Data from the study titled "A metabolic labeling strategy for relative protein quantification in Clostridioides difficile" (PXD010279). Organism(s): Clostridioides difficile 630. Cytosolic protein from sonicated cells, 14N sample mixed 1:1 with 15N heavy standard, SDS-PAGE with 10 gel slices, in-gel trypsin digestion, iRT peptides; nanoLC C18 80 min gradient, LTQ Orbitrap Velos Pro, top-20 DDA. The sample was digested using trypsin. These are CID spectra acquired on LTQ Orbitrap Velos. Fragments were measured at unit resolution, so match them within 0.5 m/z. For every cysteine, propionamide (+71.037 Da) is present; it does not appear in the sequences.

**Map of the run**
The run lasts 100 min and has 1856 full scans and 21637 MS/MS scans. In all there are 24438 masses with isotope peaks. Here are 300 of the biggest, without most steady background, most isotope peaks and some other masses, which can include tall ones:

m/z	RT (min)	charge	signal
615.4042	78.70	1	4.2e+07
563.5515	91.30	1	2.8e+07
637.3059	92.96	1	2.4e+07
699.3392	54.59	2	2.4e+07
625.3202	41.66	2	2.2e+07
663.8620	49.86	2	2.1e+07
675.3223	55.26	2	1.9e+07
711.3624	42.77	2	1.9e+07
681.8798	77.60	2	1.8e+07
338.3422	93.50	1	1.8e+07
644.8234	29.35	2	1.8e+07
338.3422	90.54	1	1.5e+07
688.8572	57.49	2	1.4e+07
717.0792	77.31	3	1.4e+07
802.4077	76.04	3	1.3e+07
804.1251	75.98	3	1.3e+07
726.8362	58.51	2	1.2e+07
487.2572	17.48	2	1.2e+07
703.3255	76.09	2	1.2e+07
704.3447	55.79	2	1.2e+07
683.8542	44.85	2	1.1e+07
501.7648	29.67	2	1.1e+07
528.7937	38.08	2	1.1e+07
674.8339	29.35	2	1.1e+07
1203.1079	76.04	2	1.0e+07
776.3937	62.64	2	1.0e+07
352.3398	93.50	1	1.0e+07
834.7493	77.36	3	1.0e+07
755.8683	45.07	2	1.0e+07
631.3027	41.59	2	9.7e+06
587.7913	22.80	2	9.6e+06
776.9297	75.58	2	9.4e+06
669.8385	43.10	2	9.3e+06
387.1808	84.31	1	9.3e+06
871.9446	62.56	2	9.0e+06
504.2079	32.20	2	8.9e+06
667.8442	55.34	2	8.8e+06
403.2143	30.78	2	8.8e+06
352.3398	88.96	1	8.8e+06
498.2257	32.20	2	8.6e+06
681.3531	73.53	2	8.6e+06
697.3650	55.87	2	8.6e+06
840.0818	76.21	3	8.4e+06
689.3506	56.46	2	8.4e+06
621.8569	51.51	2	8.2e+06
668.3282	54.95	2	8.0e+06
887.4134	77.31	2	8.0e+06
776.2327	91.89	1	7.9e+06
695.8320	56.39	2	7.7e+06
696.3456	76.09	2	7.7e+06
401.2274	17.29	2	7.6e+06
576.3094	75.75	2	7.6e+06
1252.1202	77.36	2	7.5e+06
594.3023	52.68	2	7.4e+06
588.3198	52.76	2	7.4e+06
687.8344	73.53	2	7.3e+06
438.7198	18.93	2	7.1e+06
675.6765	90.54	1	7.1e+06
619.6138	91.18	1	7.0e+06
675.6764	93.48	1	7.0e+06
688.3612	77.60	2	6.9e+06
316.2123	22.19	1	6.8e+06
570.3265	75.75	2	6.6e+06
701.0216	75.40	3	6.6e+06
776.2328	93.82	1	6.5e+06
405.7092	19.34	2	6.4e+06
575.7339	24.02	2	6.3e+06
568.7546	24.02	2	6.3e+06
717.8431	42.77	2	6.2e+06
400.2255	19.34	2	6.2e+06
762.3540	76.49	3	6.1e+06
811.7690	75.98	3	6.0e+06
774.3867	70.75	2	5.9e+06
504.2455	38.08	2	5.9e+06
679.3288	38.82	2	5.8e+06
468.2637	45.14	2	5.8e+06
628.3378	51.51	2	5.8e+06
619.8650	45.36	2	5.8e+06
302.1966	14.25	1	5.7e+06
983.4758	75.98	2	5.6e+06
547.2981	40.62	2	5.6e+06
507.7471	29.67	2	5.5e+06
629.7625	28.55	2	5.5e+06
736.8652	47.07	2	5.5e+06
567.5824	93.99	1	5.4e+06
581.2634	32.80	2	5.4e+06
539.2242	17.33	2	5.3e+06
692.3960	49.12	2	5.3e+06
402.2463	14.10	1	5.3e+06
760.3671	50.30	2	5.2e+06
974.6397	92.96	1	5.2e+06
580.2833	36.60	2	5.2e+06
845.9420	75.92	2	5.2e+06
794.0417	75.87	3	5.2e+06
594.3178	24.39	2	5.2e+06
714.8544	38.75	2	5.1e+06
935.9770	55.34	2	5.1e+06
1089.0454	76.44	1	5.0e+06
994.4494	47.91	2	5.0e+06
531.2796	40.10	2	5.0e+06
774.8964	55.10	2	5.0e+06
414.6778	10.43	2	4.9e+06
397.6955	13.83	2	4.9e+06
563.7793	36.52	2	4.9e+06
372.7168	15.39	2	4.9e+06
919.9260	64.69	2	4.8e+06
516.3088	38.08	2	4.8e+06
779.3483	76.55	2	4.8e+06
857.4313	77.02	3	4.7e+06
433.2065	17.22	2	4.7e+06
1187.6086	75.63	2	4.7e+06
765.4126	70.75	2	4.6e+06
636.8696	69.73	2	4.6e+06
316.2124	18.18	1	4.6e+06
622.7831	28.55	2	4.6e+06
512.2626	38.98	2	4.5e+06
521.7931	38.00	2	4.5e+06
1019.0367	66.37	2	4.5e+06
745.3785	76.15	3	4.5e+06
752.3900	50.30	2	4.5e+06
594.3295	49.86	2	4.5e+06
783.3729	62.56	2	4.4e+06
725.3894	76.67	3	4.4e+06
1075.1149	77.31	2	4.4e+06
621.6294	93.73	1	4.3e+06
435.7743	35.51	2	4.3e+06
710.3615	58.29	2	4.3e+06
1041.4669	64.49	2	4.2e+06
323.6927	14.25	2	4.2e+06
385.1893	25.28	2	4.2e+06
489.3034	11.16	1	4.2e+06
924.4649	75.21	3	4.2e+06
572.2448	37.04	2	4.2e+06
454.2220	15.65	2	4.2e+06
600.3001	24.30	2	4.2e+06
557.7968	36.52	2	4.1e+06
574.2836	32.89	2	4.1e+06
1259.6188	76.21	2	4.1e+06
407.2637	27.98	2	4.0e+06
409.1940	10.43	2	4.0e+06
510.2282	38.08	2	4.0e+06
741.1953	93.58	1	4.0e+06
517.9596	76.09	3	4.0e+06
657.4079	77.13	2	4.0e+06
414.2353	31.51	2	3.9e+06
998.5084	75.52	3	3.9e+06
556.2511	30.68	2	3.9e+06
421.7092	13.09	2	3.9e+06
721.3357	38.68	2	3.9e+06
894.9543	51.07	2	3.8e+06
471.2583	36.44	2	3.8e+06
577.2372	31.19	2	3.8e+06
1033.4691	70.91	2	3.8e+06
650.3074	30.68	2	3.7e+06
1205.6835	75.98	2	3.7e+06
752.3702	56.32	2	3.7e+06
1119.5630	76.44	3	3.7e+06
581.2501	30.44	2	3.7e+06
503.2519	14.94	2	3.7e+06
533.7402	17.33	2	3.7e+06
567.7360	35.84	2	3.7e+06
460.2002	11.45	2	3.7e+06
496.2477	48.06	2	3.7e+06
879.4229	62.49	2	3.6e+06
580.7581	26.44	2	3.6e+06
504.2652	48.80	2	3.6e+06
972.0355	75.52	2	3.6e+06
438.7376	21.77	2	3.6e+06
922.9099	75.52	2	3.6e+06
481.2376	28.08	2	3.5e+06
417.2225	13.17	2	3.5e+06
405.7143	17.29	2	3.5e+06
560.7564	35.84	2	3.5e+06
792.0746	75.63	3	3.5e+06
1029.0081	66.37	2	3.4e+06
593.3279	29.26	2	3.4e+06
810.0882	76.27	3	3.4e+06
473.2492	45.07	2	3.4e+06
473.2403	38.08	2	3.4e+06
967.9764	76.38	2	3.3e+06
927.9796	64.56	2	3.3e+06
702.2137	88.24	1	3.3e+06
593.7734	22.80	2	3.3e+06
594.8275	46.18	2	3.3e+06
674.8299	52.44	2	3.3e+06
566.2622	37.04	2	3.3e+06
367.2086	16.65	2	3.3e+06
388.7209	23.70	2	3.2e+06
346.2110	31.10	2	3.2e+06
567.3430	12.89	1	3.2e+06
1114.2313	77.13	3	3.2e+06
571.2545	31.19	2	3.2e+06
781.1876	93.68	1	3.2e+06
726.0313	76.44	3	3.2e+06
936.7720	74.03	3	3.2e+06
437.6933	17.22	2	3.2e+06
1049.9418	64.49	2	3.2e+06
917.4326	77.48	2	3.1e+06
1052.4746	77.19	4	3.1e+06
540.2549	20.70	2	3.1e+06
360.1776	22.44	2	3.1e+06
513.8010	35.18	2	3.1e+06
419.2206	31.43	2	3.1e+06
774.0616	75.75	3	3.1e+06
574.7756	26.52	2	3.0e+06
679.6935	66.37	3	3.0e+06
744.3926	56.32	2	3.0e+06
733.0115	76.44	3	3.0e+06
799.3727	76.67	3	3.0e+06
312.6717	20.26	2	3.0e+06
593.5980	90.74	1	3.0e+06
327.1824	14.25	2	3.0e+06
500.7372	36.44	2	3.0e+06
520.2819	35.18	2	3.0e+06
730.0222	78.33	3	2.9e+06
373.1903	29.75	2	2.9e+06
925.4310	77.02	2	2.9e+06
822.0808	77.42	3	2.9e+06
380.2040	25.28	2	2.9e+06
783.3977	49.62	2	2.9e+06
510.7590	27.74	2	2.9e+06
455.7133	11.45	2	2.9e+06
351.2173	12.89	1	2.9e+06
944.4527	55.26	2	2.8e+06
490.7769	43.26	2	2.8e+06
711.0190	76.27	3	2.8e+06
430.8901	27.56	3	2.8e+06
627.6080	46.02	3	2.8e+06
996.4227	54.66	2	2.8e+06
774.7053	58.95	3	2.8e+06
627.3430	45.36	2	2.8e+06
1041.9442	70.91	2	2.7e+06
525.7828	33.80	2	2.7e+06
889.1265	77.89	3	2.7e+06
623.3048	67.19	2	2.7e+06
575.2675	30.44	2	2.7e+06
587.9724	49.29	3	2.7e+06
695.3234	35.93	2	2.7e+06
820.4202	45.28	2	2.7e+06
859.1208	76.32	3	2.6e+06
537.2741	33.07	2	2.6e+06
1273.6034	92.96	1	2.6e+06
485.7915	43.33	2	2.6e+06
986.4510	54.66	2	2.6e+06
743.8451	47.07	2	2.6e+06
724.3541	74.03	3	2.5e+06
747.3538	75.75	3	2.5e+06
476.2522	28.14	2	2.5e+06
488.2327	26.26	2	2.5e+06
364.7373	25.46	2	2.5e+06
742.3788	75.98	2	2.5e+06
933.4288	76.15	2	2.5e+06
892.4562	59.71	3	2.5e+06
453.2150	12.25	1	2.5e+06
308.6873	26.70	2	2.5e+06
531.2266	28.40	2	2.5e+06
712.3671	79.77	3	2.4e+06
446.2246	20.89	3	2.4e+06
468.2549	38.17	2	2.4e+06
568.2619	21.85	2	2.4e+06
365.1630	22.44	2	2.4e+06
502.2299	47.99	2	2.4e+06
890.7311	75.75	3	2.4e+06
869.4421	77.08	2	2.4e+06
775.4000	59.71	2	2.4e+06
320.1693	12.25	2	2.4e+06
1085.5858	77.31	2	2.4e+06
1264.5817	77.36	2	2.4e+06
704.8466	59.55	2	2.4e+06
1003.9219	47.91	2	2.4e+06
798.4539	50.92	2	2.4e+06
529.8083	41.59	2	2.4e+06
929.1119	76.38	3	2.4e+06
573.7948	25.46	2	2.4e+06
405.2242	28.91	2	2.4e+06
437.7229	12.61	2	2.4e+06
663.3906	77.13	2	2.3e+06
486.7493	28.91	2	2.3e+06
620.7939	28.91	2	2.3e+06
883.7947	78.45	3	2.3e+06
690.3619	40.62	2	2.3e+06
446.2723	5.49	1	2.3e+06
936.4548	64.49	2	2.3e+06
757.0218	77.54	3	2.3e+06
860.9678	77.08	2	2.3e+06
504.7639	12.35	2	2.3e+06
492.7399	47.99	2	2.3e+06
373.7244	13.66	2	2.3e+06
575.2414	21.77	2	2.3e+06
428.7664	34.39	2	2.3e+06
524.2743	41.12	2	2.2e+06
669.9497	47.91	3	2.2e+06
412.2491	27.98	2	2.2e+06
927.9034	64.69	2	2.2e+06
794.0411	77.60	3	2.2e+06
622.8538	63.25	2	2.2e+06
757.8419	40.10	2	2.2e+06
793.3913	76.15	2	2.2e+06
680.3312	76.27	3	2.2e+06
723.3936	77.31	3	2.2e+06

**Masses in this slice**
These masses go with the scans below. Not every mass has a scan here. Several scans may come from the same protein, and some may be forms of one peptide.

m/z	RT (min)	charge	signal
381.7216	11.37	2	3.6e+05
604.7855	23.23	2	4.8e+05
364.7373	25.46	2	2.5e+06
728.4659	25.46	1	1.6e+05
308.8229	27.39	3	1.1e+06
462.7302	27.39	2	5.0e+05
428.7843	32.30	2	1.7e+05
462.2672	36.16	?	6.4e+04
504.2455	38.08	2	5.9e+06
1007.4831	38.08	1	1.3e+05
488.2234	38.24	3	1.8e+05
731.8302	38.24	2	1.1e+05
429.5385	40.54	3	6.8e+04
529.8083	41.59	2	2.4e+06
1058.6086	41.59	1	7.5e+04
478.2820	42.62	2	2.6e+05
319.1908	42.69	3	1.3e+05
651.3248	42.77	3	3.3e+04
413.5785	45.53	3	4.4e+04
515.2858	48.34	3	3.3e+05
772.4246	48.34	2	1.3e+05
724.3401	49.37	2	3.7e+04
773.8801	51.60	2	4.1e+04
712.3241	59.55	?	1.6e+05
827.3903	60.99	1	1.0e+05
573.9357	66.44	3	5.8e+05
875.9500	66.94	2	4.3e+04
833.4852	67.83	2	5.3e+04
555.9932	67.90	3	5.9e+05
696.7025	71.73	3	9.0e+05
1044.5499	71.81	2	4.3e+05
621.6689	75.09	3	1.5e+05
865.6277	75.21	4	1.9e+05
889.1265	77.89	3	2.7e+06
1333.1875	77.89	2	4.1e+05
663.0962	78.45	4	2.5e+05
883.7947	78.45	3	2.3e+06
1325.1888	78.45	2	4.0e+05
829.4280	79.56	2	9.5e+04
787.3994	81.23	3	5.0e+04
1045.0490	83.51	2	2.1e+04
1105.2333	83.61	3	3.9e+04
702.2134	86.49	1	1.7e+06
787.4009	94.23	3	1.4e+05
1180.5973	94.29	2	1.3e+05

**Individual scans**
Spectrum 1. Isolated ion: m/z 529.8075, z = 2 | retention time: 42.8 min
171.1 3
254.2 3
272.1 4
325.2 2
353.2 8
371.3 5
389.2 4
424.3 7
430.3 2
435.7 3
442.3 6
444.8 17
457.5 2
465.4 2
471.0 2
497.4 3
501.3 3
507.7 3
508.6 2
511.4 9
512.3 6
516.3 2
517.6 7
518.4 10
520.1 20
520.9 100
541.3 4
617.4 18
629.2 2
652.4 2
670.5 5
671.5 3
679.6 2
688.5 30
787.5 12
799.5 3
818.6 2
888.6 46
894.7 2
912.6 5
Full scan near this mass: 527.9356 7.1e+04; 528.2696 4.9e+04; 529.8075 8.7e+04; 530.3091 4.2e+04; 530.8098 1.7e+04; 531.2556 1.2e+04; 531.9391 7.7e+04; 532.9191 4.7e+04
Matches:
  AVTVAVEELK | 99%
Source protein: Chaperonin GroEL (groEL, Q18CT5)
Peaks accounted for: 171.1 = b2 | 254.2 = b3-H2O | 272.1 = b3 | 353.2 = b4-H2O | 389.2 = y3 | 424.3 = b5-H2O | 442.3 = b5 | 444.8 = y8(2+) | 501.3 = y4-NH3 | 518.4 = y4 | 520.9 = precursor-H2O(2+) | 541.3 = b6 | 617.4 = y5 | 652.4 = b7-H2O | 688.5 = y6 | 787.5 = y7 | 799.5 = b8 | 888.6 = y8 | 912.6 = b9

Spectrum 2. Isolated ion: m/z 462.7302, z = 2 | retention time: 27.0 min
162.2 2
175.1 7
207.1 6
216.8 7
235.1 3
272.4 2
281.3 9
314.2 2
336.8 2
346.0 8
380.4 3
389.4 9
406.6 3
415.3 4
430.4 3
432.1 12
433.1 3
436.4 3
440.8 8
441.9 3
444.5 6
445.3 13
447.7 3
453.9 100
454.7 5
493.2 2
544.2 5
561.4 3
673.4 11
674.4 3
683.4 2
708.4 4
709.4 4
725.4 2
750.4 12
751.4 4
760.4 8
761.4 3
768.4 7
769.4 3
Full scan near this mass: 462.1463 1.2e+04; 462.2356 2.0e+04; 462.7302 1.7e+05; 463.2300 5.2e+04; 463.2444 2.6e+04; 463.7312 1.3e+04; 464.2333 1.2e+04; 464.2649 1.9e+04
Matches:
  FSEETRR | 98%
Source protein: Chaperonin GroEL (groEL, Q18CT5)
Peaks accounted for: 175.1 = y1 | 207.1 = a2 | 235.1 = b2 | 281.3 = y4(2+) | 314.2 = y2-NH3 | 389.4 = y6(2+) | 415.3 = y3-NH3 | 432.1 = y3 | 433.1 = y3 isotope | 453.9 = precursor-H2O(2+) | 493.2 = b4 | 544.2 = y4-NH3 | 561.4 = y4 | 673.4 = y5-NH3 | 674.4 = y5-NH3 isotope | 750.4 = b6 | 751.4 = b6 isotope | 760.4 = y6-NH3 | 761.4 = y6-NH3 isotope

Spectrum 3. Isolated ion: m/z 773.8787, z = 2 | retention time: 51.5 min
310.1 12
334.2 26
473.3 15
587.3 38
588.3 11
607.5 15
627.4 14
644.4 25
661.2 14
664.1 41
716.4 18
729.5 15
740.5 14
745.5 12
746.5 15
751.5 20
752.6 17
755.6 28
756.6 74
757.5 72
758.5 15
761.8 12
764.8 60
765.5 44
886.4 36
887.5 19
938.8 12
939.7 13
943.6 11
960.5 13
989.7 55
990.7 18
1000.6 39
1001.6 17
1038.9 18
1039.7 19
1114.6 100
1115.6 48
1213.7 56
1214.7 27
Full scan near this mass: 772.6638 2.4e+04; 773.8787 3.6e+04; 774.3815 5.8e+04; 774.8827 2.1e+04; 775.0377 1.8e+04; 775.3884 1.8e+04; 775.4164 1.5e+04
Matches:
  GYIVNNLGENYYK | 99%
Source protein: DNA topoisomerase 1 (topA, Q18BD6)
Peaks accounted for: 310.1 = y2 | 334.2 = b3 | 473.3 = y3 | 587.3 = y4 | 588.3 = y4 isotope | 607.5 = y10(2+) | 644.4 = b6-NH3 | 664.1 = y11(2+) | 716.4 = y5 | 745.5 = y12(2+) | 764.8 = precursor-H2O(2+) | 886.4 = y7 | 887.5 = y7 isotope | 943.6 = b9-NH3 | 960.5 = b9 | 1000.6 = y8 | 1001.6 = y8 isotope | 1114.6 = y9 | 1115.6 = y9 isotope | 1213.7 = y10 | 1214.7 = y10 isotope

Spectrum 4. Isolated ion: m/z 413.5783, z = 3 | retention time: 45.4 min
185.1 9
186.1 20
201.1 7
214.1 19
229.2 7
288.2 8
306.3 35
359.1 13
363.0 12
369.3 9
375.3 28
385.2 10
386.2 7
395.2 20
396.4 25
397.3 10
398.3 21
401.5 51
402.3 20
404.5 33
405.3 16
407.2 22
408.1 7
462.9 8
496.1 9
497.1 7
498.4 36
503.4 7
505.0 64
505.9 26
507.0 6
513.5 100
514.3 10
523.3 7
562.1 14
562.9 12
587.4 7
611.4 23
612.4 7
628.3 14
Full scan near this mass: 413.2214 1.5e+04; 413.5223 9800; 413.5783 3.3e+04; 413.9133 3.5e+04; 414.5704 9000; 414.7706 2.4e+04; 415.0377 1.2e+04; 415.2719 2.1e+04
Matches:
  NVTAGANPILLR | 99%
Source protein: Chaperonin GroEL (groEL, Q18CT5)
Peaks accounted for: 186.1 = a2 | 201.1 = y3(2+) | 214.1 = b2 | 288.2 = y2 | 386.2 = b4 | 401.5 = y3 | 462.9 = y9(2+) | 513.5 = y10(2+) | 611.4 = y5 | 612.4 = y5 isotope | 628.3 = b7

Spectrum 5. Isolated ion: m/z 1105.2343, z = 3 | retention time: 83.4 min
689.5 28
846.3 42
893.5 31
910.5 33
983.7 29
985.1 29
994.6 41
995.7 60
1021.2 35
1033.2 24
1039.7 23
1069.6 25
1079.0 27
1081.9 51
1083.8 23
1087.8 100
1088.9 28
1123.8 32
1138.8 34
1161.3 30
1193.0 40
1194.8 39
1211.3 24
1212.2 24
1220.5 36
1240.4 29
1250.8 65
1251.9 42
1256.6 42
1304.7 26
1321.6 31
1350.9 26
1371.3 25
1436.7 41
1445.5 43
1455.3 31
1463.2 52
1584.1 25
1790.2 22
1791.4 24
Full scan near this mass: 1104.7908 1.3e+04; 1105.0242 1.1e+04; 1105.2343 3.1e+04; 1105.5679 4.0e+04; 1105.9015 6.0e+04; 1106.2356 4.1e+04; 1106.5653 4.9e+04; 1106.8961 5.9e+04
Matches:
  QIAINAGLEGAVIVQNVVNSEAETGFDALNEK | 90%
Source protein: Chaperonin GroEL (groEL, Q18CT5)
Peaks accounted for: 689.5 = y6 | 846.3 = b17(2+) | 893.5 = y8 | 910.5 = b9 | 994.6 = y9 | 1123.8 = y10 | 1138.8 = y21(2+) | 1194.8 = y11 | 1211.3 = b24(2+) | 1250.8 = b13 | 1251.9 = b13 isotope | 1463.2 = b29(2+) | 1790.2 = b18 | 1791.4 = b18 isotope

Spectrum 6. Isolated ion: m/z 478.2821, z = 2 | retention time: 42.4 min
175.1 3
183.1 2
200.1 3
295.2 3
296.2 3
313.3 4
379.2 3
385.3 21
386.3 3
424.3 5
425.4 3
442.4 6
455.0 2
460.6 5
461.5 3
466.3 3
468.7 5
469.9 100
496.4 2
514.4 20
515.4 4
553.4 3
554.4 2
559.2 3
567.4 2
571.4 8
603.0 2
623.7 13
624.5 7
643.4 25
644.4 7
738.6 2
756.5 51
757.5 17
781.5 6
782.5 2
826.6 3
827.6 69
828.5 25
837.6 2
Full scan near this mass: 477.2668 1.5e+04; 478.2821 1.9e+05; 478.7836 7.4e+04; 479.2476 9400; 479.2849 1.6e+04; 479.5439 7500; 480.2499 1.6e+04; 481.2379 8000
Matches:
  KALEEPLR | 99%
Source protein: Chaperonin GroEL (groEL, Q18CT5)
Peaks accounted for: 175.1 = y1 | 183.1 = b2-NH3 | 200.1 = b2 | 295.2 = b3-H2O | 313.3 = b3 | 385.3 = y3 | 386.3 = y3 isotope | 424.3 = b4-H2O | 442.4 = b4 | 496.4 = y4-H2O | 514.4 = y4 | 515.4 = y4 isotope | 553.4 = b5-H2O | 571.4 = b5 | 643.4 = y5 | 644.4 = y5 isotope | 738.6 = y6-H2O | 756.5 = y6 | 757.5 = y6 isotope | 781.5 = b7 | 782.5 = b7 isotope | 827.6 = y7 | 828.5 = y7 isotope

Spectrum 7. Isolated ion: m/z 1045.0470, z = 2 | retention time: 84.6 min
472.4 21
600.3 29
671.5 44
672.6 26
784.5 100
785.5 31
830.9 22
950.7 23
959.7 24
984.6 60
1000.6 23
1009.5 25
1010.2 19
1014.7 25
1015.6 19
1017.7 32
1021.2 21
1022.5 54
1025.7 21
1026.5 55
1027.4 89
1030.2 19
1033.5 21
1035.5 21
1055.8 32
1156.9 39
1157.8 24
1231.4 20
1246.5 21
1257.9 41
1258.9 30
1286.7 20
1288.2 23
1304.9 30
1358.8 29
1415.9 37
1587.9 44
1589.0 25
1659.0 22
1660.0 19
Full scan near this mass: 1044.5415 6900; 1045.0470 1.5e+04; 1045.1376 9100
Matches:
  TNDVAGDGTTTATVLAQAIIR selected as M+1 | 90%
Source protein: Chaperonin GroEL (groEL, Q18CT5)
Peaks accounted for: 472.4 = y4 | 600.3 = y5 | 671.5 = y6 | 784.5 = y7 | 785.5 = y7 isotope | 984.6 = y9 | 1033.5 = b11 | 1035.5 = precursor-H2O(2+) | 1055.8 = y10 | 1156.9 = y11 | 1157.8 = y11 isotope | 1257.9 = y12 | 1258.9 = y12 isotope | 1286.7 = b14-H2O | 1304.9 = b14 | 1358.8 = y13 | 1415.9 = y14 | 1587.9 = y16 | 1589.0 = y16 isotope | 1659.0 = y17 | 1660.0 = y17 isotope

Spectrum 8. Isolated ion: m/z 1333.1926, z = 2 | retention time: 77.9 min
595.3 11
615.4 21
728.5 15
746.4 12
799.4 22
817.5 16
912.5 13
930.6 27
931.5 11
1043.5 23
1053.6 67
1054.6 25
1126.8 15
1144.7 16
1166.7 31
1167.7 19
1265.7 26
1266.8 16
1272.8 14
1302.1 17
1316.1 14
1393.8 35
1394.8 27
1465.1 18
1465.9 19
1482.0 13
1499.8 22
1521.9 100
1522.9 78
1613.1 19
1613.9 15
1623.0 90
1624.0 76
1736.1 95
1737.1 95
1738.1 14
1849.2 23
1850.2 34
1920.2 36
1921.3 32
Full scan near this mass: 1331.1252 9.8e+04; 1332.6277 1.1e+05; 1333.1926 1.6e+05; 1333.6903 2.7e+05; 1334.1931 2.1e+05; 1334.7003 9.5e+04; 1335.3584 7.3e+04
Matches:
  EM[Oxidation]LQDIAILTGAQVISEELGYDLK | 90%
Source protein: Chaperonin GroEL (groEL, Q18CT5)
Peaks accounted for: 595.3 = y5 | 615.4 = b5-H2O | 728.5 = b6-H2O | 746.4 = b6 | 799.4 = b7-H2O | 817.5 = b7 | 912.5 = b8-H2O | 930.6 = b8 | 931.5 = b8 isotope | 1043.5 = b9 | 1053.6 = y9 | 1054.6 = y9 isotope | 1126.8 = b10-H2O | 1144.7 = b10 | 1166.7 = y10 | 1167.7 = y10 isotope | 1265.7 = y11 | 1266.8 = y11 isotope | 1272.8 = b12 | 1393.8 = y12 | 1394.8 = y12 isotope | 1465.1 = y13 | 1465.9 = y13 isotope | 1482.0 = b14-H2O | 1499.8 = b14 | 1521.9 = y14 | 1522.9 = y14 isotope | 1613.1 = b15 | 1613.9 = b15 isotope | 1623.0 = y15 | 1624.0 = y15 isotope | 1736.1 = y16 | 1737.1 = y16 isotope | 1849.2 = y17 | 1920.2 = y18 | 1921.3 = y18 isotope

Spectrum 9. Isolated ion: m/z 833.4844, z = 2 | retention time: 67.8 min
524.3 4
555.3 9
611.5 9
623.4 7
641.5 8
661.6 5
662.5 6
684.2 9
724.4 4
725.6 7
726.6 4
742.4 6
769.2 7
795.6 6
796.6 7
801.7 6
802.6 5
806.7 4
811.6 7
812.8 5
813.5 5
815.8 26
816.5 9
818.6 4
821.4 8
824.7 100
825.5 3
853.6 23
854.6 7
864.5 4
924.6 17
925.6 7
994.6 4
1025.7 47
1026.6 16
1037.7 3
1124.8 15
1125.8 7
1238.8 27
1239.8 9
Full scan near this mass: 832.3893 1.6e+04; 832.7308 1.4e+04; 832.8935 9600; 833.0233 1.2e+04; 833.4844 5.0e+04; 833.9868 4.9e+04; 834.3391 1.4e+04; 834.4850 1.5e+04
Relative to scan 4, the neutral mass is about 427.24 Da heavier. Shared peaks include that scan's y5. Moved by the same mass: scan 4's b2 to 641.5 (b6 here), b4 to 813.5 (b8 here).
Matches:
  EGLKNVTAGANPILLR | 99%
Source protein: Chaperonin GroEL (groEL, Q18CT5)
Peaks accounted for: 524.3 = b5-H2O | 611.5 = y5 | 623.4 = b6-H2O | 641.5 = b6 | 684.2 = y13(2+) | 724.4 = b7-H2O | 725.6 = y6 | 726.6 = y6 isotope | 742.4 = b7 | 769.2 = y15(2+) | 795.6 = b8-H2O | 796.6 = y7 | 813.5 = b8 | 824.7 = precursor-H2O(2+) | 853.6 = y8 | 854.6 = y8 isotope | 924.6 = y9 | 925.6 = y9 isotope | 1025.7 = y10 | 1026.6 = y10 isotope | 1037.7 = b11-H2O | 1124.8 = y11 | 1125.8 = y11 isotope | 1238.8 = y12 | 1239.8 = y12 isotope

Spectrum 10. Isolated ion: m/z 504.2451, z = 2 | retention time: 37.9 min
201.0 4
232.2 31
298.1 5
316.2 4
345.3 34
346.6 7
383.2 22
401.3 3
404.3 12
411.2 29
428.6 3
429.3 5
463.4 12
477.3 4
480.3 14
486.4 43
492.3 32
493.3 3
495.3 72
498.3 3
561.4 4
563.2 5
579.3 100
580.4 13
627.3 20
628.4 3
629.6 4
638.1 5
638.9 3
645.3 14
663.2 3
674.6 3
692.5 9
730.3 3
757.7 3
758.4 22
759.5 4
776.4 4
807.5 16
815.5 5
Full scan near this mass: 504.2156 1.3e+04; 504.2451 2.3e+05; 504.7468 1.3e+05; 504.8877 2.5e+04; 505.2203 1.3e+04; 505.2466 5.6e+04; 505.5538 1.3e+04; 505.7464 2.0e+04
Matches:
  EADLSM[Oxidation]LGR | 99%
Source protein: Chaperonin GroEL (groEL, Q18CT5)
Peaks accounted for: 201.0 = b2 | 232.2 = y2 | 298.1 = b3-H2O | 316.2 = b3 | 345.3 = y3 | 401.3 = a4 | 404.3 = y7(2+) | 411.2 = b4-H2O | 429.3 = b4 | 492.3 = y4 | 493.3 = y4 isotope | 495.3 = precursor-H2O(2+) | 498.3 = b5-H2O | 561.4 = y5-H2O | 579.3 = y5 | 580.4 = y5 isotope | 645.3 = b6-H2O | 663.2 = b6 | 674.6 = y6-H2O | 692.5 = y6 | 758.4 = b7-H2O | 759.5 = b7-H2O isotope | 776.4 = b7 | 807.5 = y7 | 815.5 = b8-H2O

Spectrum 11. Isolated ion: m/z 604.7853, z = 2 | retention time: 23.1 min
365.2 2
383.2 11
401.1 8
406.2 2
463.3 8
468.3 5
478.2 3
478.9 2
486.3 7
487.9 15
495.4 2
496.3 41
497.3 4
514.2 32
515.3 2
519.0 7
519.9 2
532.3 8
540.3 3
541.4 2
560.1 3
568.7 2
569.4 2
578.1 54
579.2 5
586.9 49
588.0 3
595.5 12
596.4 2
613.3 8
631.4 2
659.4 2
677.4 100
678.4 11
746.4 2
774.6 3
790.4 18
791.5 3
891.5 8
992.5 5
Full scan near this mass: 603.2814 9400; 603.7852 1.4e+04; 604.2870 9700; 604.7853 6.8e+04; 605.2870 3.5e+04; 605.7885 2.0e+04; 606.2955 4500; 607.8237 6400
Matches:
  ESTTIVDGSGDK | 99%
Source protein: Chaperonin GroEL (groEL, Q18CT5)
Peaks accounted for: 401.1 = b4-H2O | 406.2 = y4 | 463.3 = y5 | 487.9 = y10-H2O(2+) | 514.2 = b5-H2O | 532.3 = b5 | 540.3 = y11(2+) | 578.1 = y6 | 579.2 = y6 isotope | 595.5 = precursor-H2O(2+) | 613.3 = b6-H2O | 631.4 = b6 | 659.4 = y7-H2O | 677.4 = y7 | 678.4 = y7 isotope | 746.4 = b7 | 790.4 = y8 | 791.5 = y8 isotope | 891.5 = y9 | 992.5 = y10

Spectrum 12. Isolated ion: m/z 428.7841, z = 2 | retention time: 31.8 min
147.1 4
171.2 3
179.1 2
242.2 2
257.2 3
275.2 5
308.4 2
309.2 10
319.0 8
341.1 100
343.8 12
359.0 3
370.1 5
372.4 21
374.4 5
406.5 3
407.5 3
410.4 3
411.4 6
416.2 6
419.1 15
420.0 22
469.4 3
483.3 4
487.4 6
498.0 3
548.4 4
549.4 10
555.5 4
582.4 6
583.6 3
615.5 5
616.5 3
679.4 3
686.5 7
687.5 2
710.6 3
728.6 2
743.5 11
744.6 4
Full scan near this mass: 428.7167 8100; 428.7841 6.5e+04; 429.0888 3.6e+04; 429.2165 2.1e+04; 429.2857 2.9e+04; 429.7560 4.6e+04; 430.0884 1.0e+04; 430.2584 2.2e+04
Matches:
  LGAQIVKK | 99%
Source protein: Chaperonin GroEL (groEL, Q18CT5)
Peaks accounted for: 147.1 = y1 | 171.2 = b2 | 242.2 = b3 | 275.2 = y2 | 308.4 = y5(2+) | 343.8 = y6(2+) | 372.4 = y7(2+) | 374.4 = y3 | 420.0 = precursor-H2O(2+) | 483.3 = b5 | 487.4 = y4 | 582.4 = b6 | 583.6 = b6 isotope | 615.5 = y5 | 616.5 = y5 isotope | 686.5 = y6 | 687.5 = y6 isotope | 710.6 = b7 | 743.5 = y7 | 744.6 = y7 isotope

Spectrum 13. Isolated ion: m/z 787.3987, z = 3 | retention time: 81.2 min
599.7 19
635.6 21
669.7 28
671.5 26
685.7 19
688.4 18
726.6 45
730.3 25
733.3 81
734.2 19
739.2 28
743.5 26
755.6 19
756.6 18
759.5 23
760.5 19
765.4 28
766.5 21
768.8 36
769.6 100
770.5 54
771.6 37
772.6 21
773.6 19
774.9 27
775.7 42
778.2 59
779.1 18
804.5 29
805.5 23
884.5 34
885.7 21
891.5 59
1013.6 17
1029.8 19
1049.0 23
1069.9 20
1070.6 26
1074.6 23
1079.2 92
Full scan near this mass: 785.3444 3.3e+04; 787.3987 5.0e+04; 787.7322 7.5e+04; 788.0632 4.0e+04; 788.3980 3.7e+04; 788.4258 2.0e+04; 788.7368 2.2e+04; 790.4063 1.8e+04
Matches:
  IVETQEAISQVASISAGDEEVGK | 90%
Source protein: Chaperonin GroEL (groEL, Q18CT5)
Peaks accounted for: 635.6 = b12(2+) | 726.6 = b14-H2O(2+) | 733.3 = y7 | 734.2 = y7 isotope | 739.2 = y15(2+) | 743.5 = a7 | 804.5 = y8 | 884.5 = b8 | 885.7 = b8 isotope | 891.5 = y9 | 1029.8 = b20(2+) | 1074.6 = y21(2+) or y11-NH3 | 1079.2 = b21(2+)

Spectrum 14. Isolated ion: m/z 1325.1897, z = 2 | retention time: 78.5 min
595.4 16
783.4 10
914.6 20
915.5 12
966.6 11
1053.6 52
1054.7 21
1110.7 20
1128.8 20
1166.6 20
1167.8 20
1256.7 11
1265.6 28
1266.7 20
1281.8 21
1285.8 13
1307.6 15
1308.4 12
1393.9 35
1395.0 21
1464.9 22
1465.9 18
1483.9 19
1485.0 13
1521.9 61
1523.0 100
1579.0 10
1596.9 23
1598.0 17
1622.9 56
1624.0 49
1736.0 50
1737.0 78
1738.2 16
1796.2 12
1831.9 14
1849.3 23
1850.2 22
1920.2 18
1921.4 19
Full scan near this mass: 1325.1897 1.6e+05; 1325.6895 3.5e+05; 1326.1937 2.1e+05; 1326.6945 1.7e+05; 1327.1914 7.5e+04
Compared with scan 8, this peptide measures about 16.01 Da lighter. Shared peaks include scan 8's y11, y12, y13, y14, y15, y16, y17 and y18. Shifted by that mass: that scan's b8 to 914.6, b10 to 1128.8, b12 to 1256.7, b14 to 1483.9, b15 to 1596.9.
Matches:
  EMLQDIAILTGAQVISEELGYDLK | 99%
Source protein: Chaperonin GroEL (groEL, Q18CT5)
Peaks accounted for: 595.4 = y5 | 783.4 = b7-H2O | 914.6 = b8 | 915.5 = b8 isotope | 966.6 = y8 | 1053.6 = y9 | 1054.7 = y9 isotope | 1110.7 = b10-H2O | 1128.8 = b10 | 1166.6 = y10 | 1167.8 = b11-H2O | 1256.7 = b12 | 1265.6 = y11 | 1266.7 = y11 isotope | 1393.9 = y12 | 1395.0 = y12 isotope | 1464.9 = y13 | 1483.9 = b14 | 1485.0 = b14 isotope | 1521.9 = y14 | 1579.0 = b15-H2O | 1596.9 = b15 | 1598.0 = b15 isotope | 1622.9 = y15 | 1624.0 = y15 isotope | 1736.0 = y16 | 1849.3 = y17 | 1850.2 = y17 isotope | 1920.2 = y18 | 1921.4 = y18 isotope

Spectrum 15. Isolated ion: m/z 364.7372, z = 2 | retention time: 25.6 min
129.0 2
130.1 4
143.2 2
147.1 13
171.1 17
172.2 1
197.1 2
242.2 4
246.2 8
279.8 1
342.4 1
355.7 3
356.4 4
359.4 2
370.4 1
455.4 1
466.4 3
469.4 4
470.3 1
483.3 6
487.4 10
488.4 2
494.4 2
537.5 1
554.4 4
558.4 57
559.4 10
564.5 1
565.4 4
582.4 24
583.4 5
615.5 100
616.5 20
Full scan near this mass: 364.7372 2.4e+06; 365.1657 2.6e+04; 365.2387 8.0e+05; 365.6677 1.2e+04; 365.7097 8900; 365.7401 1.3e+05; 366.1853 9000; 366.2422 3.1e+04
Against scan 12, the neutral mass is about 128.09 Da lighter. The peaks in common include scan 12's b2, b3, b5, b6 and y1. Shifted by that mass: scan 12's y3 to 246.2 (y2 here), y4 to 359.4 (y3 here), y5 to 487.4 (y4 here), y6 to 558.4 (y5 here), y7 to 615.5 (y6 here).
Matches:
  LGAQIVK | 99%
Source protein: Chaperonin GroEL (groEL, Q18CT5)
Peaks accounted for: 130.1 = y1-NH3 | 143.2 = a2 | 147.1 = y1 | 171.1 = b2 | 242.2 = b3 | 246.2 = y2 | 359.4 = y3 | 466.4 = b5-NH3 | 469.4 = y4-H2O | 483.3 = b5 | 487.4 = y4 | 488.4 = y4 isotope | 554.4 = a6 | 558.4 = y5 | 559.4 = y5 isotope | 565.4 = b6-NH3 | 582.4 = b6 | 583.4 = b6 isotope | 615.5 = y6 | 616.5 = y6 isotope

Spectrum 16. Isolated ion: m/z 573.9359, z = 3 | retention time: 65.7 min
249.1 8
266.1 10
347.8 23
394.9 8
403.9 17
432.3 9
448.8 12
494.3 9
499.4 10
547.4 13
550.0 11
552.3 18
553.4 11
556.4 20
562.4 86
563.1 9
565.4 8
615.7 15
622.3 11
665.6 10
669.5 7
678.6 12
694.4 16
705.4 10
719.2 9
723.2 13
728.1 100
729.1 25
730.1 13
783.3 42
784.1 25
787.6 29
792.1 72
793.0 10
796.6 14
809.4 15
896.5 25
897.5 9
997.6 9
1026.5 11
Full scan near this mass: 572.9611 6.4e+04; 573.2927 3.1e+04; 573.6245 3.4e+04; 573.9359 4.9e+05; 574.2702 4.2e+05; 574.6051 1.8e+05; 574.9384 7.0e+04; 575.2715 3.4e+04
Matches:
  HQVEQTTSDFDREK | 99%
Source protein: Chaperonin GroEL (groEL, Q18CT5)
Peaks accounted for: 249.1 = b2-NH3 | 266.1 = b2 | 347.8 = y5(2+) | 432.3 = y3 | 448.8 = y7(2+) | 494.3 = b4 | 499.4 = y8(2+) | 547.4 = y4 | 550.0 = y9(2+) | 622.3 = b5 | 669.5 = y11-H2O(2+) | 678.6 = y11(2+) | 694.4 = y5 | 705.4 = b6-H2O | 728.1 = y12(2+) | 787.6 = b13(2+) | 792.1 = y13(2+) | 809.4 = y6 | 896.5 = y7 | 897.5 = y7 isotope | 997.6 = y8 | 1026.5 = b9

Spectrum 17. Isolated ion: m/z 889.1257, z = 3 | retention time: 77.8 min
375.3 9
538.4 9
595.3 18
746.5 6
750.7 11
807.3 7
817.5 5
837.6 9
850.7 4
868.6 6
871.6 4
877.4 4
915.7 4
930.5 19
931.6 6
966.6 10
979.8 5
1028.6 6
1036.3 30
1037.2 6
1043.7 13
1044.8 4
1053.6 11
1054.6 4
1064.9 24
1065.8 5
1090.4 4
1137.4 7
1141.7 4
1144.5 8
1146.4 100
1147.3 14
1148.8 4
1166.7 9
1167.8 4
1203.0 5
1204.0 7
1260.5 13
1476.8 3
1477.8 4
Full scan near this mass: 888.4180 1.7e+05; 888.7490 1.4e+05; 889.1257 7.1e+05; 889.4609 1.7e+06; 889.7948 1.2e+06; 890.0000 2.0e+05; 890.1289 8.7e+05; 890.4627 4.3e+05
The same neutral mass as scan 8, in a different charge state and at about the same time. The peaks in common include scan 8's b6, b7, b8, b9, b10, y5, y9 and y10.
Matches:
  EM[Oxidation]LQDIAILTGAQVISEELGYDLK | 99%
Source protein: Chaperonin GroEL (groEL, Q18CT5)
Peaks accounted for: 375.3 = y3 | 538.4 = y4 | 595.3 = y5 | 746.5 = b6 | 750.7 = b14(2+) | 807.3 = b15(2+) | 817.5 = b7 | 837.6 = y7 | 850.7 = b16(2+) | 868.6 = y16(2+) | 930.5 = b8 | 931.6 = b8 isotope | 966.6 = y8 | 979.8 = b18(2+) | 1036.3 = b19(2+) | 1043.7 = b9 | 1044.8 = b9 isotope | 1053.6 = y9 | 1054.6 = y9 isotope | 1064.9 = b20(2+) | 1137.4 = b21-H2O(2+) | 1144.5 = b10 | 1146.4 = b21(2+) | 1148.8 = y10-H2O | 1166.7 = y10 | 1167.8 = y10 isotope | 1260.5 = b23(2+)

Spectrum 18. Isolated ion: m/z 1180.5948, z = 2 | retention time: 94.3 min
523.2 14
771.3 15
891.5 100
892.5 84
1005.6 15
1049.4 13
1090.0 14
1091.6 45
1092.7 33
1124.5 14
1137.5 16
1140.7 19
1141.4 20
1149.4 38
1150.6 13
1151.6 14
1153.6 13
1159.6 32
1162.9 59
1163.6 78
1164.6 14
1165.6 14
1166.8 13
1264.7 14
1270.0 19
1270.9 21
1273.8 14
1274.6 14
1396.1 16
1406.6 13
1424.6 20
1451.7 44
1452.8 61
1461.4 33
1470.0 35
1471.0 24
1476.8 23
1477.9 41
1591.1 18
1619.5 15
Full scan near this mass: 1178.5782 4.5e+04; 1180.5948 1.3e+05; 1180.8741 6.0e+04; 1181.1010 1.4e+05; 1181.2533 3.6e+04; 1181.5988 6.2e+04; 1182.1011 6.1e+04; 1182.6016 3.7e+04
Matches:
  IVETQEAISQVASISAGDEEVGK | 90%
Source protein: Chaperonin GroEL (groEL, Q18CT5)
Peaks accounted for: 771.3 = b7 | 891.5 = y9 | 1091.6 = y11 | 1092.7 = y11 isotope | 1124.5 = y22(2+) | 1162.9 = y12 | 1270.0 = b12 | 1470.0 = b14 | 1471.0 = b14 isotope | 1476.8 = y15

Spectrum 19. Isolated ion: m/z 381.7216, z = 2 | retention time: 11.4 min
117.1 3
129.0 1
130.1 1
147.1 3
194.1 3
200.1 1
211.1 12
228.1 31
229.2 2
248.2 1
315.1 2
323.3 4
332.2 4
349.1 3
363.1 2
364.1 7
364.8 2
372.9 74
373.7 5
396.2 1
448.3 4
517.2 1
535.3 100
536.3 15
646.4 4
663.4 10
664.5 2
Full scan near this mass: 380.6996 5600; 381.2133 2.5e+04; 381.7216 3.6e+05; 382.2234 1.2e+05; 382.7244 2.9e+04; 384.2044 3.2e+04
Matches:
  VQSVTTK | 99%
Source protein: DNA topoisomerase 1 (topA, Q18BD6)
Peaks accounted for: 129.0 = y1-H2O | 147.1 = y1 | 200.1 = a2 | 211.1 = b2-NH3 | 228.1 = b2 | 248.2 = y2 | 323.3 = y6-H2O(2+) | 349.1 = y3 | 372.9 = precursor-H2O(2+) | 396.2 = b4-H2O | 448.3 = y4 | 517.2 = y5-H2O | 535.3 = y5 | 536.3 = y5 isotope | 646.4 = y6-NH3 | 663.4 = y6 | 664.5 = y6 isotope

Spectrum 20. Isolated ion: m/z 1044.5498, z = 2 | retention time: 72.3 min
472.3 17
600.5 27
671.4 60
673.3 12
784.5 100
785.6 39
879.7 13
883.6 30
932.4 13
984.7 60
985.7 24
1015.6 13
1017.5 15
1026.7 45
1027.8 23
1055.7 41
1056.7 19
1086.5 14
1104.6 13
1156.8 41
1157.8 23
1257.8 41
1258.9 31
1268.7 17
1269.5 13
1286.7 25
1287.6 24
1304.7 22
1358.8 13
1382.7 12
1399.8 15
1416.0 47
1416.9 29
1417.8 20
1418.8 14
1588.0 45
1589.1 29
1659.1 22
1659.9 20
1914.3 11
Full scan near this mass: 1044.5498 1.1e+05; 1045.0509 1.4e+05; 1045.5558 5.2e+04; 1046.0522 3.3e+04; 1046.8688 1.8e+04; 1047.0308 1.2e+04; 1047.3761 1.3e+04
Matches:
  TNDVAGDGTTTATVLAQAIIR | 99%
Source protein: Chaperonin GroEL (groEL, Q18CT5)
Peaks accounted for: 472.3 = y4 | 600.5 = y5 | 671.4 = y6 | 673.3 = b7 | 784.5 = y7 | 785.6 = y7 isotope | 879.7 = y18(2+) | 883.6 = y8 | 932.4 = b10 | 984.7 = y9 | 985.7 = y9 isotope | 1015.6 = b11-H2O | 1055.7 = y10 | 1056.7 = y10 isotope | 1086.5 = b12-H2O | 1104.6 = b12 | 1156.8 = y11 | 1157.8 = y11 isotope | 1257.8 = y12 | 1258.9 = y12 isotope | 1286.7 = b14-H2O | 1304.7 = b14 | 1358.8 = y13 | 1399.8 = b15-H2O | 1416.0 = y14 | 1416.9 = y14 isotope | 1588.0 = y16 | 1589.1 = y16 isotope | 1659.1 = y17 | 1659.9 = y17 isotope

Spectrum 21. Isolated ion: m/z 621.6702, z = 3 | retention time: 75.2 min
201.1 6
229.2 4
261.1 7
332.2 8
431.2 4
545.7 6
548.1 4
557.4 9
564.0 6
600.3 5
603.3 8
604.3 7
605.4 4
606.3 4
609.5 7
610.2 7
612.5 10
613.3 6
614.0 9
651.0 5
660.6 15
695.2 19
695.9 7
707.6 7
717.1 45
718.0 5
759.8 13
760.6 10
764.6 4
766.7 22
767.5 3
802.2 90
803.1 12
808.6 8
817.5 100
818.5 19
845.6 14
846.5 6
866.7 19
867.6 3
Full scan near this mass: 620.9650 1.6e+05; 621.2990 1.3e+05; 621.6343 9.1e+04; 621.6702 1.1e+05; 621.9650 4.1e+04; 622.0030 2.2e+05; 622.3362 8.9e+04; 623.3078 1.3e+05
Matches:
  MEAVLNDPYILITDKK | 99%
Source protein: Chaperonin GroEL (groEL, Q18CT5)
Peaks accounted for: 261.1 = b2 | 332.2 = b3 | 431.2 = b4 | 603.3 = y10(2+) | 660.6 = y11(2+) | 717.1 = y12(2+) | 766.7 = y13(2+) | 802.2 = y14(2+) | 866.7 = y15(2+)

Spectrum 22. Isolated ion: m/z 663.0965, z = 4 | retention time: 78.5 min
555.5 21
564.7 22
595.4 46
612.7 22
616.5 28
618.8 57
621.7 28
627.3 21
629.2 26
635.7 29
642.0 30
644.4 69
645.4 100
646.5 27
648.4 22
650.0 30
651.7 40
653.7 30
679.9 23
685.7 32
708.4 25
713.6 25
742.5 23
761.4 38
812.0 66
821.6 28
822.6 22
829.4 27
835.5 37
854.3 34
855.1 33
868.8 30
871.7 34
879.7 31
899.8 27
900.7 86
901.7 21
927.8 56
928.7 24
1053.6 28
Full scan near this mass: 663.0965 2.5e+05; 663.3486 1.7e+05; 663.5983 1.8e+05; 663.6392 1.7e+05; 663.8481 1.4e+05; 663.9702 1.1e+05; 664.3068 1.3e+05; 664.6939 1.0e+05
Against scan 17, the neutral mass is about 16.00 Da lighter. Shared peaks include that scan's y5, y9 and y16(2+). Shifted by that mass, divided by the ion's charge: that scan's b14(2+) to 742.5.
Matches:
  EMLQDIAILTGAQVISEELGYDLK | 90%
Source protein: Chaperonin GroEL (groEL, Q18CT5)
Peaks accounted for: 595.4 = y5 | 629.2 = b12(2+) | 708.4 = y6 | 742.5 = b14(2+) | 761.4 = y14(2+) | 812.0 = y15(2+) | 868.8 = y16(2+) | 1053.6 = y9

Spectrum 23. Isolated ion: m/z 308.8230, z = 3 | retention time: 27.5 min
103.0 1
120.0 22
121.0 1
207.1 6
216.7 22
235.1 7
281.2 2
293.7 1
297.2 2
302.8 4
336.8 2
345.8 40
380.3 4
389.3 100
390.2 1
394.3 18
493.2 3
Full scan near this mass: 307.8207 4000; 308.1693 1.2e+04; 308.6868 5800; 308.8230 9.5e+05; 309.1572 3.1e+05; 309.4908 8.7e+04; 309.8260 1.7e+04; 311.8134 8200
Same neutral mass as scan 2, at another charge. Shared peaks include that scan's b2, b4 and y6(2+).
Matches:
  FSEETRR | 99%
Source protein: Chaperonin GroEL (groEL, Q18CT5)
Peaks accounted for: 120.0 = F immonium | 207.1 = a2 | 216.7 = y3(2+) | 235.1 = b2 | 302.8 = precursor-H2O(3+) | 345.8 = y5(2+) | 380.3 = y6-H2O(2+) | 389.3 = y6(2+) | 493.2 = b4

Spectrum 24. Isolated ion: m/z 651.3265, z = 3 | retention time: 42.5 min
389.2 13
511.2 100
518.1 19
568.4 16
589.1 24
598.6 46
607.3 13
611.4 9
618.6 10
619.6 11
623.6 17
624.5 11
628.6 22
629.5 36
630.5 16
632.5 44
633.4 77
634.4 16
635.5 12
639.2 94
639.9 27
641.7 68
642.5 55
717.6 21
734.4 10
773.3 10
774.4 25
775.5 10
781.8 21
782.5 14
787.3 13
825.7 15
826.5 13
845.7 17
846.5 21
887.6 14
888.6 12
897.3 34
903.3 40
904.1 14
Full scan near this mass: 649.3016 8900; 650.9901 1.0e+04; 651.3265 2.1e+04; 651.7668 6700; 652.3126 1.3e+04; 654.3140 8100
Matches:
  SAPKPFTTSM[Oxidation]LQQEGANK selected as M+1 | 99%
Source protein: DNA topoisomerase 1 (topA, Q18BD6)
Peaks accounted for: 389.2 = y4 | 518.1 = y5 or y9(2+) | 598.6 = y16(3+) | 717.6 = b13(2+) | 774.4 = y7 | 775.5 = y7 isotope | 781.8 = b14(2+) | 887.6 = y8 | 897.3 = y16(2+) | 903.3 = b17(2+)

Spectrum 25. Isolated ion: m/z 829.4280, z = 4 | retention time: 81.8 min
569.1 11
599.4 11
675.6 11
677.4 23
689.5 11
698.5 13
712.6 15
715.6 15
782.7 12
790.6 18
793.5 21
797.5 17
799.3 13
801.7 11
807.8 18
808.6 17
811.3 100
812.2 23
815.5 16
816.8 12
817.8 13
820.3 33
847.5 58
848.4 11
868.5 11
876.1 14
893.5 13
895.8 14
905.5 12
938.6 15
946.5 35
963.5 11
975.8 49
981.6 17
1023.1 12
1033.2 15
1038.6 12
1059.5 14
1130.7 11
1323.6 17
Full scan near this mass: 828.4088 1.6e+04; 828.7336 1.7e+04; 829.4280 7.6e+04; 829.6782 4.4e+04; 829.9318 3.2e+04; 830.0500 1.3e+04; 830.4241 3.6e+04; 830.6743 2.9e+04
Matches:
  QIAINAGLEGAVIVQNVVNSEAETGFDALNEK selected as M+1 | 55%
Source protein: Chaperonin GroEL (groEL, Q18CT5), if the peptide is right
Peaks accounted for: 689.5 = y6 | 893.5 = y8 | 895.8 = b18(2+) | 1038.6 = b11 | 1323.6 = y12

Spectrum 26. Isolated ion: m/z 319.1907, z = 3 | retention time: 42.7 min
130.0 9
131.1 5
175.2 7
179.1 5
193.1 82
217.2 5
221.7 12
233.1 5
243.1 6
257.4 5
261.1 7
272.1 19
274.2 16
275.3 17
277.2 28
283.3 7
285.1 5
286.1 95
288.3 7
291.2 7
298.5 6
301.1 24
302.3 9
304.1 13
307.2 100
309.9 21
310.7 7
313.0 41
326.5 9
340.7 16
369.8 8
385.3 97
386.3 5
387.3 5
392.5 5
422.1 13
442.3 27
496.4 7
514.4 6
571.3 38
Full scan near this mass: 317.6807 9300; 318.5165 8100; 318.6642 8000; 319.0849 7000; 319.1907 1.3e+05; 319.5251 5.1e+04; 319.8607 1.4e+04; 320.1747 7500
The same neutral mass as scan 6, in a different charge state and at about the same time. Recurring here: scan 6's b4, b5, y1, y3 and y4.
Matches:
  KALEEPLR | 99%
Source protein: Chaperonin GroEL (groEL, Q18CT5)
Peaks accounted for: 175.2 = y1 | 193.1 = y3(2+) | 221.7 = b4(2+) | 277.2 = b5-H2O(2+) | 286.1 = b5(2+) | 288.3 = y2 | 385.3 = y3 | 386.3 = y3 isotope | 442.3 = b4 | 514.4 = y4 | 571.3 = b5

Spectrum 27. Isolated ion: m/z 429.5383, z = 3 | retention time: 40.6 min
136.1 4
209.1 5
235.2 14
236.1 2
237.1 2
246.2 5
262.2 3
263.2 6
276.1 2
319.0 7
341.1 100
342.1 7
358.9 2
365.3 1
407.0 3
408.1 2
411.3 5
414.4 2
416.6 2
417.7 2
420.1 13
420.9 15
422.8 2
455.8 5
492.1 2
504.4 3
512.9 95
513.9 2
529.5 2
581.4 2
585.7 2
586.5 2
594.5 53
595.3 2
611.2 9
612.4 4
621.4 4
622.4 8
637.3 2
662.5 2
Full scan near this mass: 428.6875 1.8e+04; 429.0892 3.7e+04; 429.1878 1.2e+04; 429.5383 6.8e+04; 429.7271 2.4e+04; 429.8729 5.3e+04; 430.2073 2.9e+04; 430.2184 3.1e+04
Matches:
  VYNFSEREDK | 98%
Source protein: DNA topoisomerase 1 (topA, Q18BD6)
Peaks accounted for: 136.1 = Y immonium | 235.2 = a2 | 262.2 = y2 | 263.2 = b2 | 455.8 = y7(2+) | 512.9 = y8(2+) | 594.5 = y9(2+) | 611.2 = b5 | 612.4 = b5 isotope

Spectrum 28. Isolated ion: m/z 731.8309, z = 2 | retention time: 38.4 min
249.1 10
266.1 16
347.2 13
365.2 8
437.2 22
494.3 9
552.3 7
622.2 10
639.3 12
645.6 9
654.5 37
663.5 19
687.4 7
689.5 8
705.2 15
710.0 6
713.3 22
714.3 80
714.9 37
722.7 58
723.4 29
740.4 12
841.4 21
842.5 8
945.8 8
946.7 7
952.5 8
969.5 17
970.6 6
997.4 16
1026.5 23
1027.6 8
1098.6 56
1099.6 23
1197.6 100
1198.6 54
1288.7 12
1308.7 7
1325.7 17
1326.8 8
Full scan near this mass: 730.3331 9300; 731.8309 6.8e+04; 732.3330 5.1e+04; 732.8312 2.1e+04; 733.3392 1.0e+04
Compared with scan 16, this peptide measures about 257.14 Da lighter. Shared peaks include scan 16's b2, b4 and b9. Moved by the same mass: scan 16's b5 to 365.2 (b3 here), y5 to 437.2 (y3 here), y6 to 552.3 (y4 here), y7 to 639.3 (y5 here), y8 to 740.4 (y6 here).
Matches:
  HQVEQTTSDFDR | 99%
Source protein: Chaperonin GroEL (groEL, Q18CT5)
Peaks accounted for: 249.1 = b2-NH3 | 266.1 = b2 | 347.2 = b3-H2O | 365.2 = b3 | 437.2 = y3 | 494.3 = b4 | 552.3 = y4 | 622.2 = b5 or y5-NH3 | 639.3 = y5 | 654.5 = y11-H2O(2+) | 663.5 = y11(2+) | 722.7 = precursor-H2O(2+) | 740.4 = y6 | 841.4 = y7 | 842.5 = y7 isotope | 952.5 = y8-NH3 | 969.5 = y8 | 970.6 = y8 isotope | 1026.5 = b9 | 1027.6 = b9 isotope | 1098.6 = y9 | 1099.6 = y9 isotope | 1197.6 = y10 | 1198.6 = y10 isotope | 1288.7 = b11 | 1308.7 = y11-NH3 | 1325.7 = y11 | 1326.8 = y11 isotope

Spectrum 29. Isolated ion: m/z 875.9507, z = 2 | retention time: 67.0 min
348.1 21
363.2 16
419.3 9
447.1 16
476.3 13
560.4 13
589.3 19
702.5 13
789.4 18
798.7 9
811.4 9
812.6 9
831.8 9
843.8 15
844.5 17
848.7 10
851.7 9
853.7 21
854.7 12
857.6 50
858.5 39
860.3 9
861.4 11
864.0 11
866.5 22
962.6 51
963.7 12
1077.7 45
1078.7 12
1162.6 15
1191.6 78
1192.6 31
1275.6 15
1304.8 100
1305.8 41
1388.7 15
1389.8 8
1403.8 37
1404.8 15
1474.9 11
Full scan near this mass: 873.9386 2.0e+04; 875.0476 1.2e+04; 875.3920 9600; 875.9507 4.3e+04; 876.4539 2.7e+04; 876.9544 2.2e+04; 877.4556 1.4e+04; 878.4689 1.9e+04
Matches:
  M[Oxidation]EAVLNDPYILITDK | 99%
Source protein: Chaperonin GroEL (groEL, Q18CT5)
Peaks accounted for: 348.1 = b3 | 363.2 = y3 | 419.3 = a4 | 447.1 = b4 | 476.3 = y4 | 560.4 = b5 | 589.3 = y5 | 702.5 = y6 | 789.4 = b7 | 962.6 = y8 | 963.7 = y8 isotope | 1077.7 = y9 | 1078.7 = y9 isotope | 1162.6 = b10 | 1191.6 = y10 | 1192.6 = y10 isotope | 1275.6 = b11 | 1304.8 = y11 | 1305.8 = y11 isotope | 1388.7 = b12 | 1389.8 = b12 isotope | 1403.8 = y12 | 1404.8 = y12 isotope | 1474.9 = y13

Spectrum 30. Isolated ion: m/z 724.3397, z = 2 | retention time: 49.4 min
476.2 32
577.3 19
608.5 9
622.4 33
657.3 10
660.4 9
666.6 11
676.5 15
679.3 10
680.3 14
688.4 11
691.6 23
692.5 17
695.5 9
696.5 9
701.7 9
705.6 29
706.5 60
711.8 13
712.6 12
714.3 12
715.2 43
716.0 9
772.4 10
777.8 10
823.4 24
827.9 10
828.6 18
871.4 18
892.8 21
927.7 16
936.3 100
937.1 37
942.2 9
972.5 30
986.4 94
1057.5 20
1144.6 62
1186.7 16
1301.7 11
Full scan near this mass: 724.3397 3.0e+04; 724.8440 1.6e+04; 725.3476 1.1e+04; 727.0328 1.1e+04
Matches:
  GFVSAYM[Oxidation]VTDVDK | 99%
Source protein: Chaperonin GroEL (groEL, Q18CT5)
Peaks accounted for: 476.2 = y4 | 577.3 = y5 | 622.4 = y11(2+) | 676.5 = y6 | 715.2 = precursor-H2O(2+) | 772.4 = b7 | 823.4 = y7 | 871.4 = b8 | 972.5 = b9 | 986.4 = y8 | 1057.5 = y9 | 1144.6 = y10 | 1186.7 = b11 | 1301.7 = b12

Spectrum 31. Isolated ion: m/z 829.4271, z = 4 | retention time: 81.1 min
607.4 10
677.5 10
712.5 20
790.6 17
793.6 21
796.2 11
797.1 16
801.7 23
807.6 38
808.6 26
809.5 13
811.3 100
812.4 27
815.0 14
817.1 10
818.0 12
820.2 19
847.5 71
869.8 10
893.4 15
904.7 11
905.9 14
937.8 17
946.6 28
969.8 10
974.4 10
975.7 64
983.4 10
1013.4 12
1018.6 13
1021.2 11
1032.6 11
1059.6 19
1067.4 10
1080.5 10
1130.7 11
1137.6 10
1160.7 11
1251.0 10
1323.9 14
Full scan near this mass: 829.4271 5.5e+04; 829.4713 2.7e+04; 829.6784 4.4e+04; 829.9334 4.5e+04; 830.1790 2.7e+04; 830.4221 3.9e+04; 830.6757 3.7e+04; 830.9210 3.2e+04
Matches:
  QIAINAGLEGAVIVQNVVNSEAETGFDALNEK selected as M+1 | 45%
  QIAINAGLEGAVIVQN[Deamidated]VVNSEAETGFDALNEK | 10%
The extra dalton could be deamidation or an isotope peak.
Source protein: Chaperonin GroEL (groEL, Q18CT5), if the peptide is right
Peaks accounted for (top candidate): 893.4 = y8 | 983.4 = y18(2+) | 1032.6 = y19(2+) | 1137.6 = b12 | 1160.7 = b23(2+) | 1323.9 = y25(2+)

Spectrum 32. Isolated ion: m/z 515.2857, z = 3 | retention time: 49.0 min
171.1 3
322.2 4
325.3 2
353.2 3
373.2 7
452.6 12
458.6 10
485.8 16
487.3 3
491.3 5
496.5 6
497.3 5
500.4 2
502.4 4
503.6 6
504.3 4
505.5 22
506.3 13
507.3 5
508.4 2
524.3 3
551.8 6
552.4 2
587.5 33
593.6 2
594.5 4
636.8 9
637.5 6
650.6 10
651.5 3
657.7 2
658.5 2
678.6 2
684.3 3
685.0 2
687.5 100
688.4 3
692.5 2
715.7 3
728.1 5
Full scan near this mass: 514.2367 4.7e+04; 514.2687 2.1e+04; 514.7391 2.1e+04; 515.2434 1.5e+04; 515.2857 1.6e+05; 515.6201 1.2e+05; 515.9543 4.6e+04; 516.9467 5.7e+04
Matches:
  AVTVAVEELKNQSR | 99%
Source protein: Chaperonin GroEL (groEL, Q18CT5)
Peaks accounted for: 171.1 = b2 | 353.2 = b4-H2O | 452.6 = y12-H2O(3+) | 458.6 = y12(3+) | 485.8 = y13-H2O(3+) | 487.3 = y4-NH3 | 502.4 = y8(2+) | 504.3 = y4 | 551.8 = y9(2+) | 587.5 = y10(2+) | 636.8 = y11(2+) | 687.5 = y12(2+)

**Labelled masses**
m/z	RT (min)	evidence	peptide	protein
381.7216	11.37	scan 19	VQSVTTK	topA
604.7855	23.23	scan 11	ESTTIVDGSGDK	groEL
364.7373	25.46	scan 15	LGAQIVK	groEL
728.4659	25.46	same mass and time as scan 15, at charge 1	LGAQIVK	groEL
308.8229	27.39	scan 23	FSEETRR	groEL
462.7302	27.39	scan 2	FSEETRR	groEL
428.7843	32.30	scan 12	LGAQIVKK	groEL
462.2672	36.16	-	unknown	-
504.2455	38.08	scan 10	EADLSM[Oxidation]LGR	groEL
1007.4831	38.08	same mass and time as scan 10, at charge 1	EADLSM[Oxidation]LGR	groEL
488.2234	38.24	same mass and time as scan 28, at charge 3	HQVEQTTSDFDR	groEL
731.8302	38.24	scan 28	HQVEQTTSDFDR	groEL
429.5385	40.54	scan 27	VYNFSEREDK	topA
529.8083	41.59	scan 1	AVTVAVEELK	groEL
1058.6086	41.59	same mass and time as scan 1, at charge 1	AVTVAVEELK	groEL
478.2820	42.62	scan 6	KALEEPLR	groEL
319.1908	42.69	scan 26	KALEEPLR	groEL
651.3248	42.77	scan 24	SAPKPFTTSM[Oxidation]LQQEGANK selected as M+1	topA
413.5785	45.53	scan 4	NVTAGANPILLR	groEL
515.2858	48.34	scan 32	AVTVAVEELKNQSR	groEL
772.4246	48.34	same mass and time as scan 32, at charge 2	AVTVAVEELKNQSR	groEL
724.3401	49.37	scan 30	GFVSAYM[Oxidation]VTDVDK	groEL
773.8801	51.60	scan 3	GYIVNNLGENYYK	topA
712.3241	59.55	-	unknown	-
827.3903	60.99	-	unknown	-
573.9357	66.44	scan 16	HQVEQTTSDFDREK	groEL
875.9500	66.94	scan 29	M[Oxidation]EAVLNDPYILITDK	groEL
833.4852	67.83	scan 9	EGLKNVTAGANPILLR	groEL
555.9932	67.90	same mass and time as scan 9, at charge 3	EGLKNVTAGANPILLR	groEL
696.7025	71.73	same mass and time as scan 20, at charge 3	TNDVAGDGTTTATVLAQAIIR	groEL
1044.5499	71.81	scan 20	TNDVAGDGTTTATVLAQAIIR	groEL
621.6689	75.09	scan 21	MEAVLNDPYILITDKK	groEL
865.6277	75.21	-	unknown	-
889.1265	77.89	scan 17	EM[Oxidation]LQDIAILTGAQVISEELGYDLK	groEL
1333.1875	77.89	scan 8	EM[Oxidation]LQDIAILTGAQVISEELGYDLK	groEL
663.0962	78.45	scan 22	EMLQDIAILTGAQVISEELGYDLK	groEL
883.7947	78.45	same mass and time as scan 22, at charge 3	EMLQDIAILTGAQVISEELGYDLK	groEL
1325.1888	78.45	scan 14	EMLQDIAILTGAQVISEELGYDLK	groEL
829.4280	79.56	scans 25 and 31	QIAINAGLEGAVIVQNVVNSEAETGFDALNEK selected as M+1 (uncertain)	groEL, if the peptide is right
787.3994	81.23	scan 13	IVETQEAISQVASISAGDEEVGK	groEL
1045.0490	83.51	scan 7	TNDVAGDGTTTATVLAQAIIR selected as M+1	groEL
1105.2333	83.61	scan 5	QIAINAGLEGAVIVQNVVNSEAETGFDALNEK	groEL
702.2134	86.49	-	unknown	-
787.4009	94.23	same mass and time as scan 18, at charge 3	IVETQEAISQVASISAGDEEVGK	groEL
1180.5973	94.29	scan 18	IVETQEAISQVASISAGDEEVGK	groEL

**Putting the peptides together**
- Scans 1, 2, 4, 5, 6, 7, 8, 9, 10, 11, 12, 13, 14, 15, 16, 17, 18, 20, 21, 22, 23, 26, 28, 29, 30 and 32: 19 peptides of Chaperonin GroEL (groEL, Q18CT5). These scans cover residues 7-13, 80-116, 122-158, 196-224, 285-317, 326-337, 349-362 and 437-483 of its 542 residues. Scans 25 and 31 may belong here too.
- Scans 3, 19, 24 and 27: 4 peptides of DNA topoisomerase 1 (topA, Q18BD6). These scans cover residues 168-174, 251-268, 318-330 and 421-430 of its 695 residues.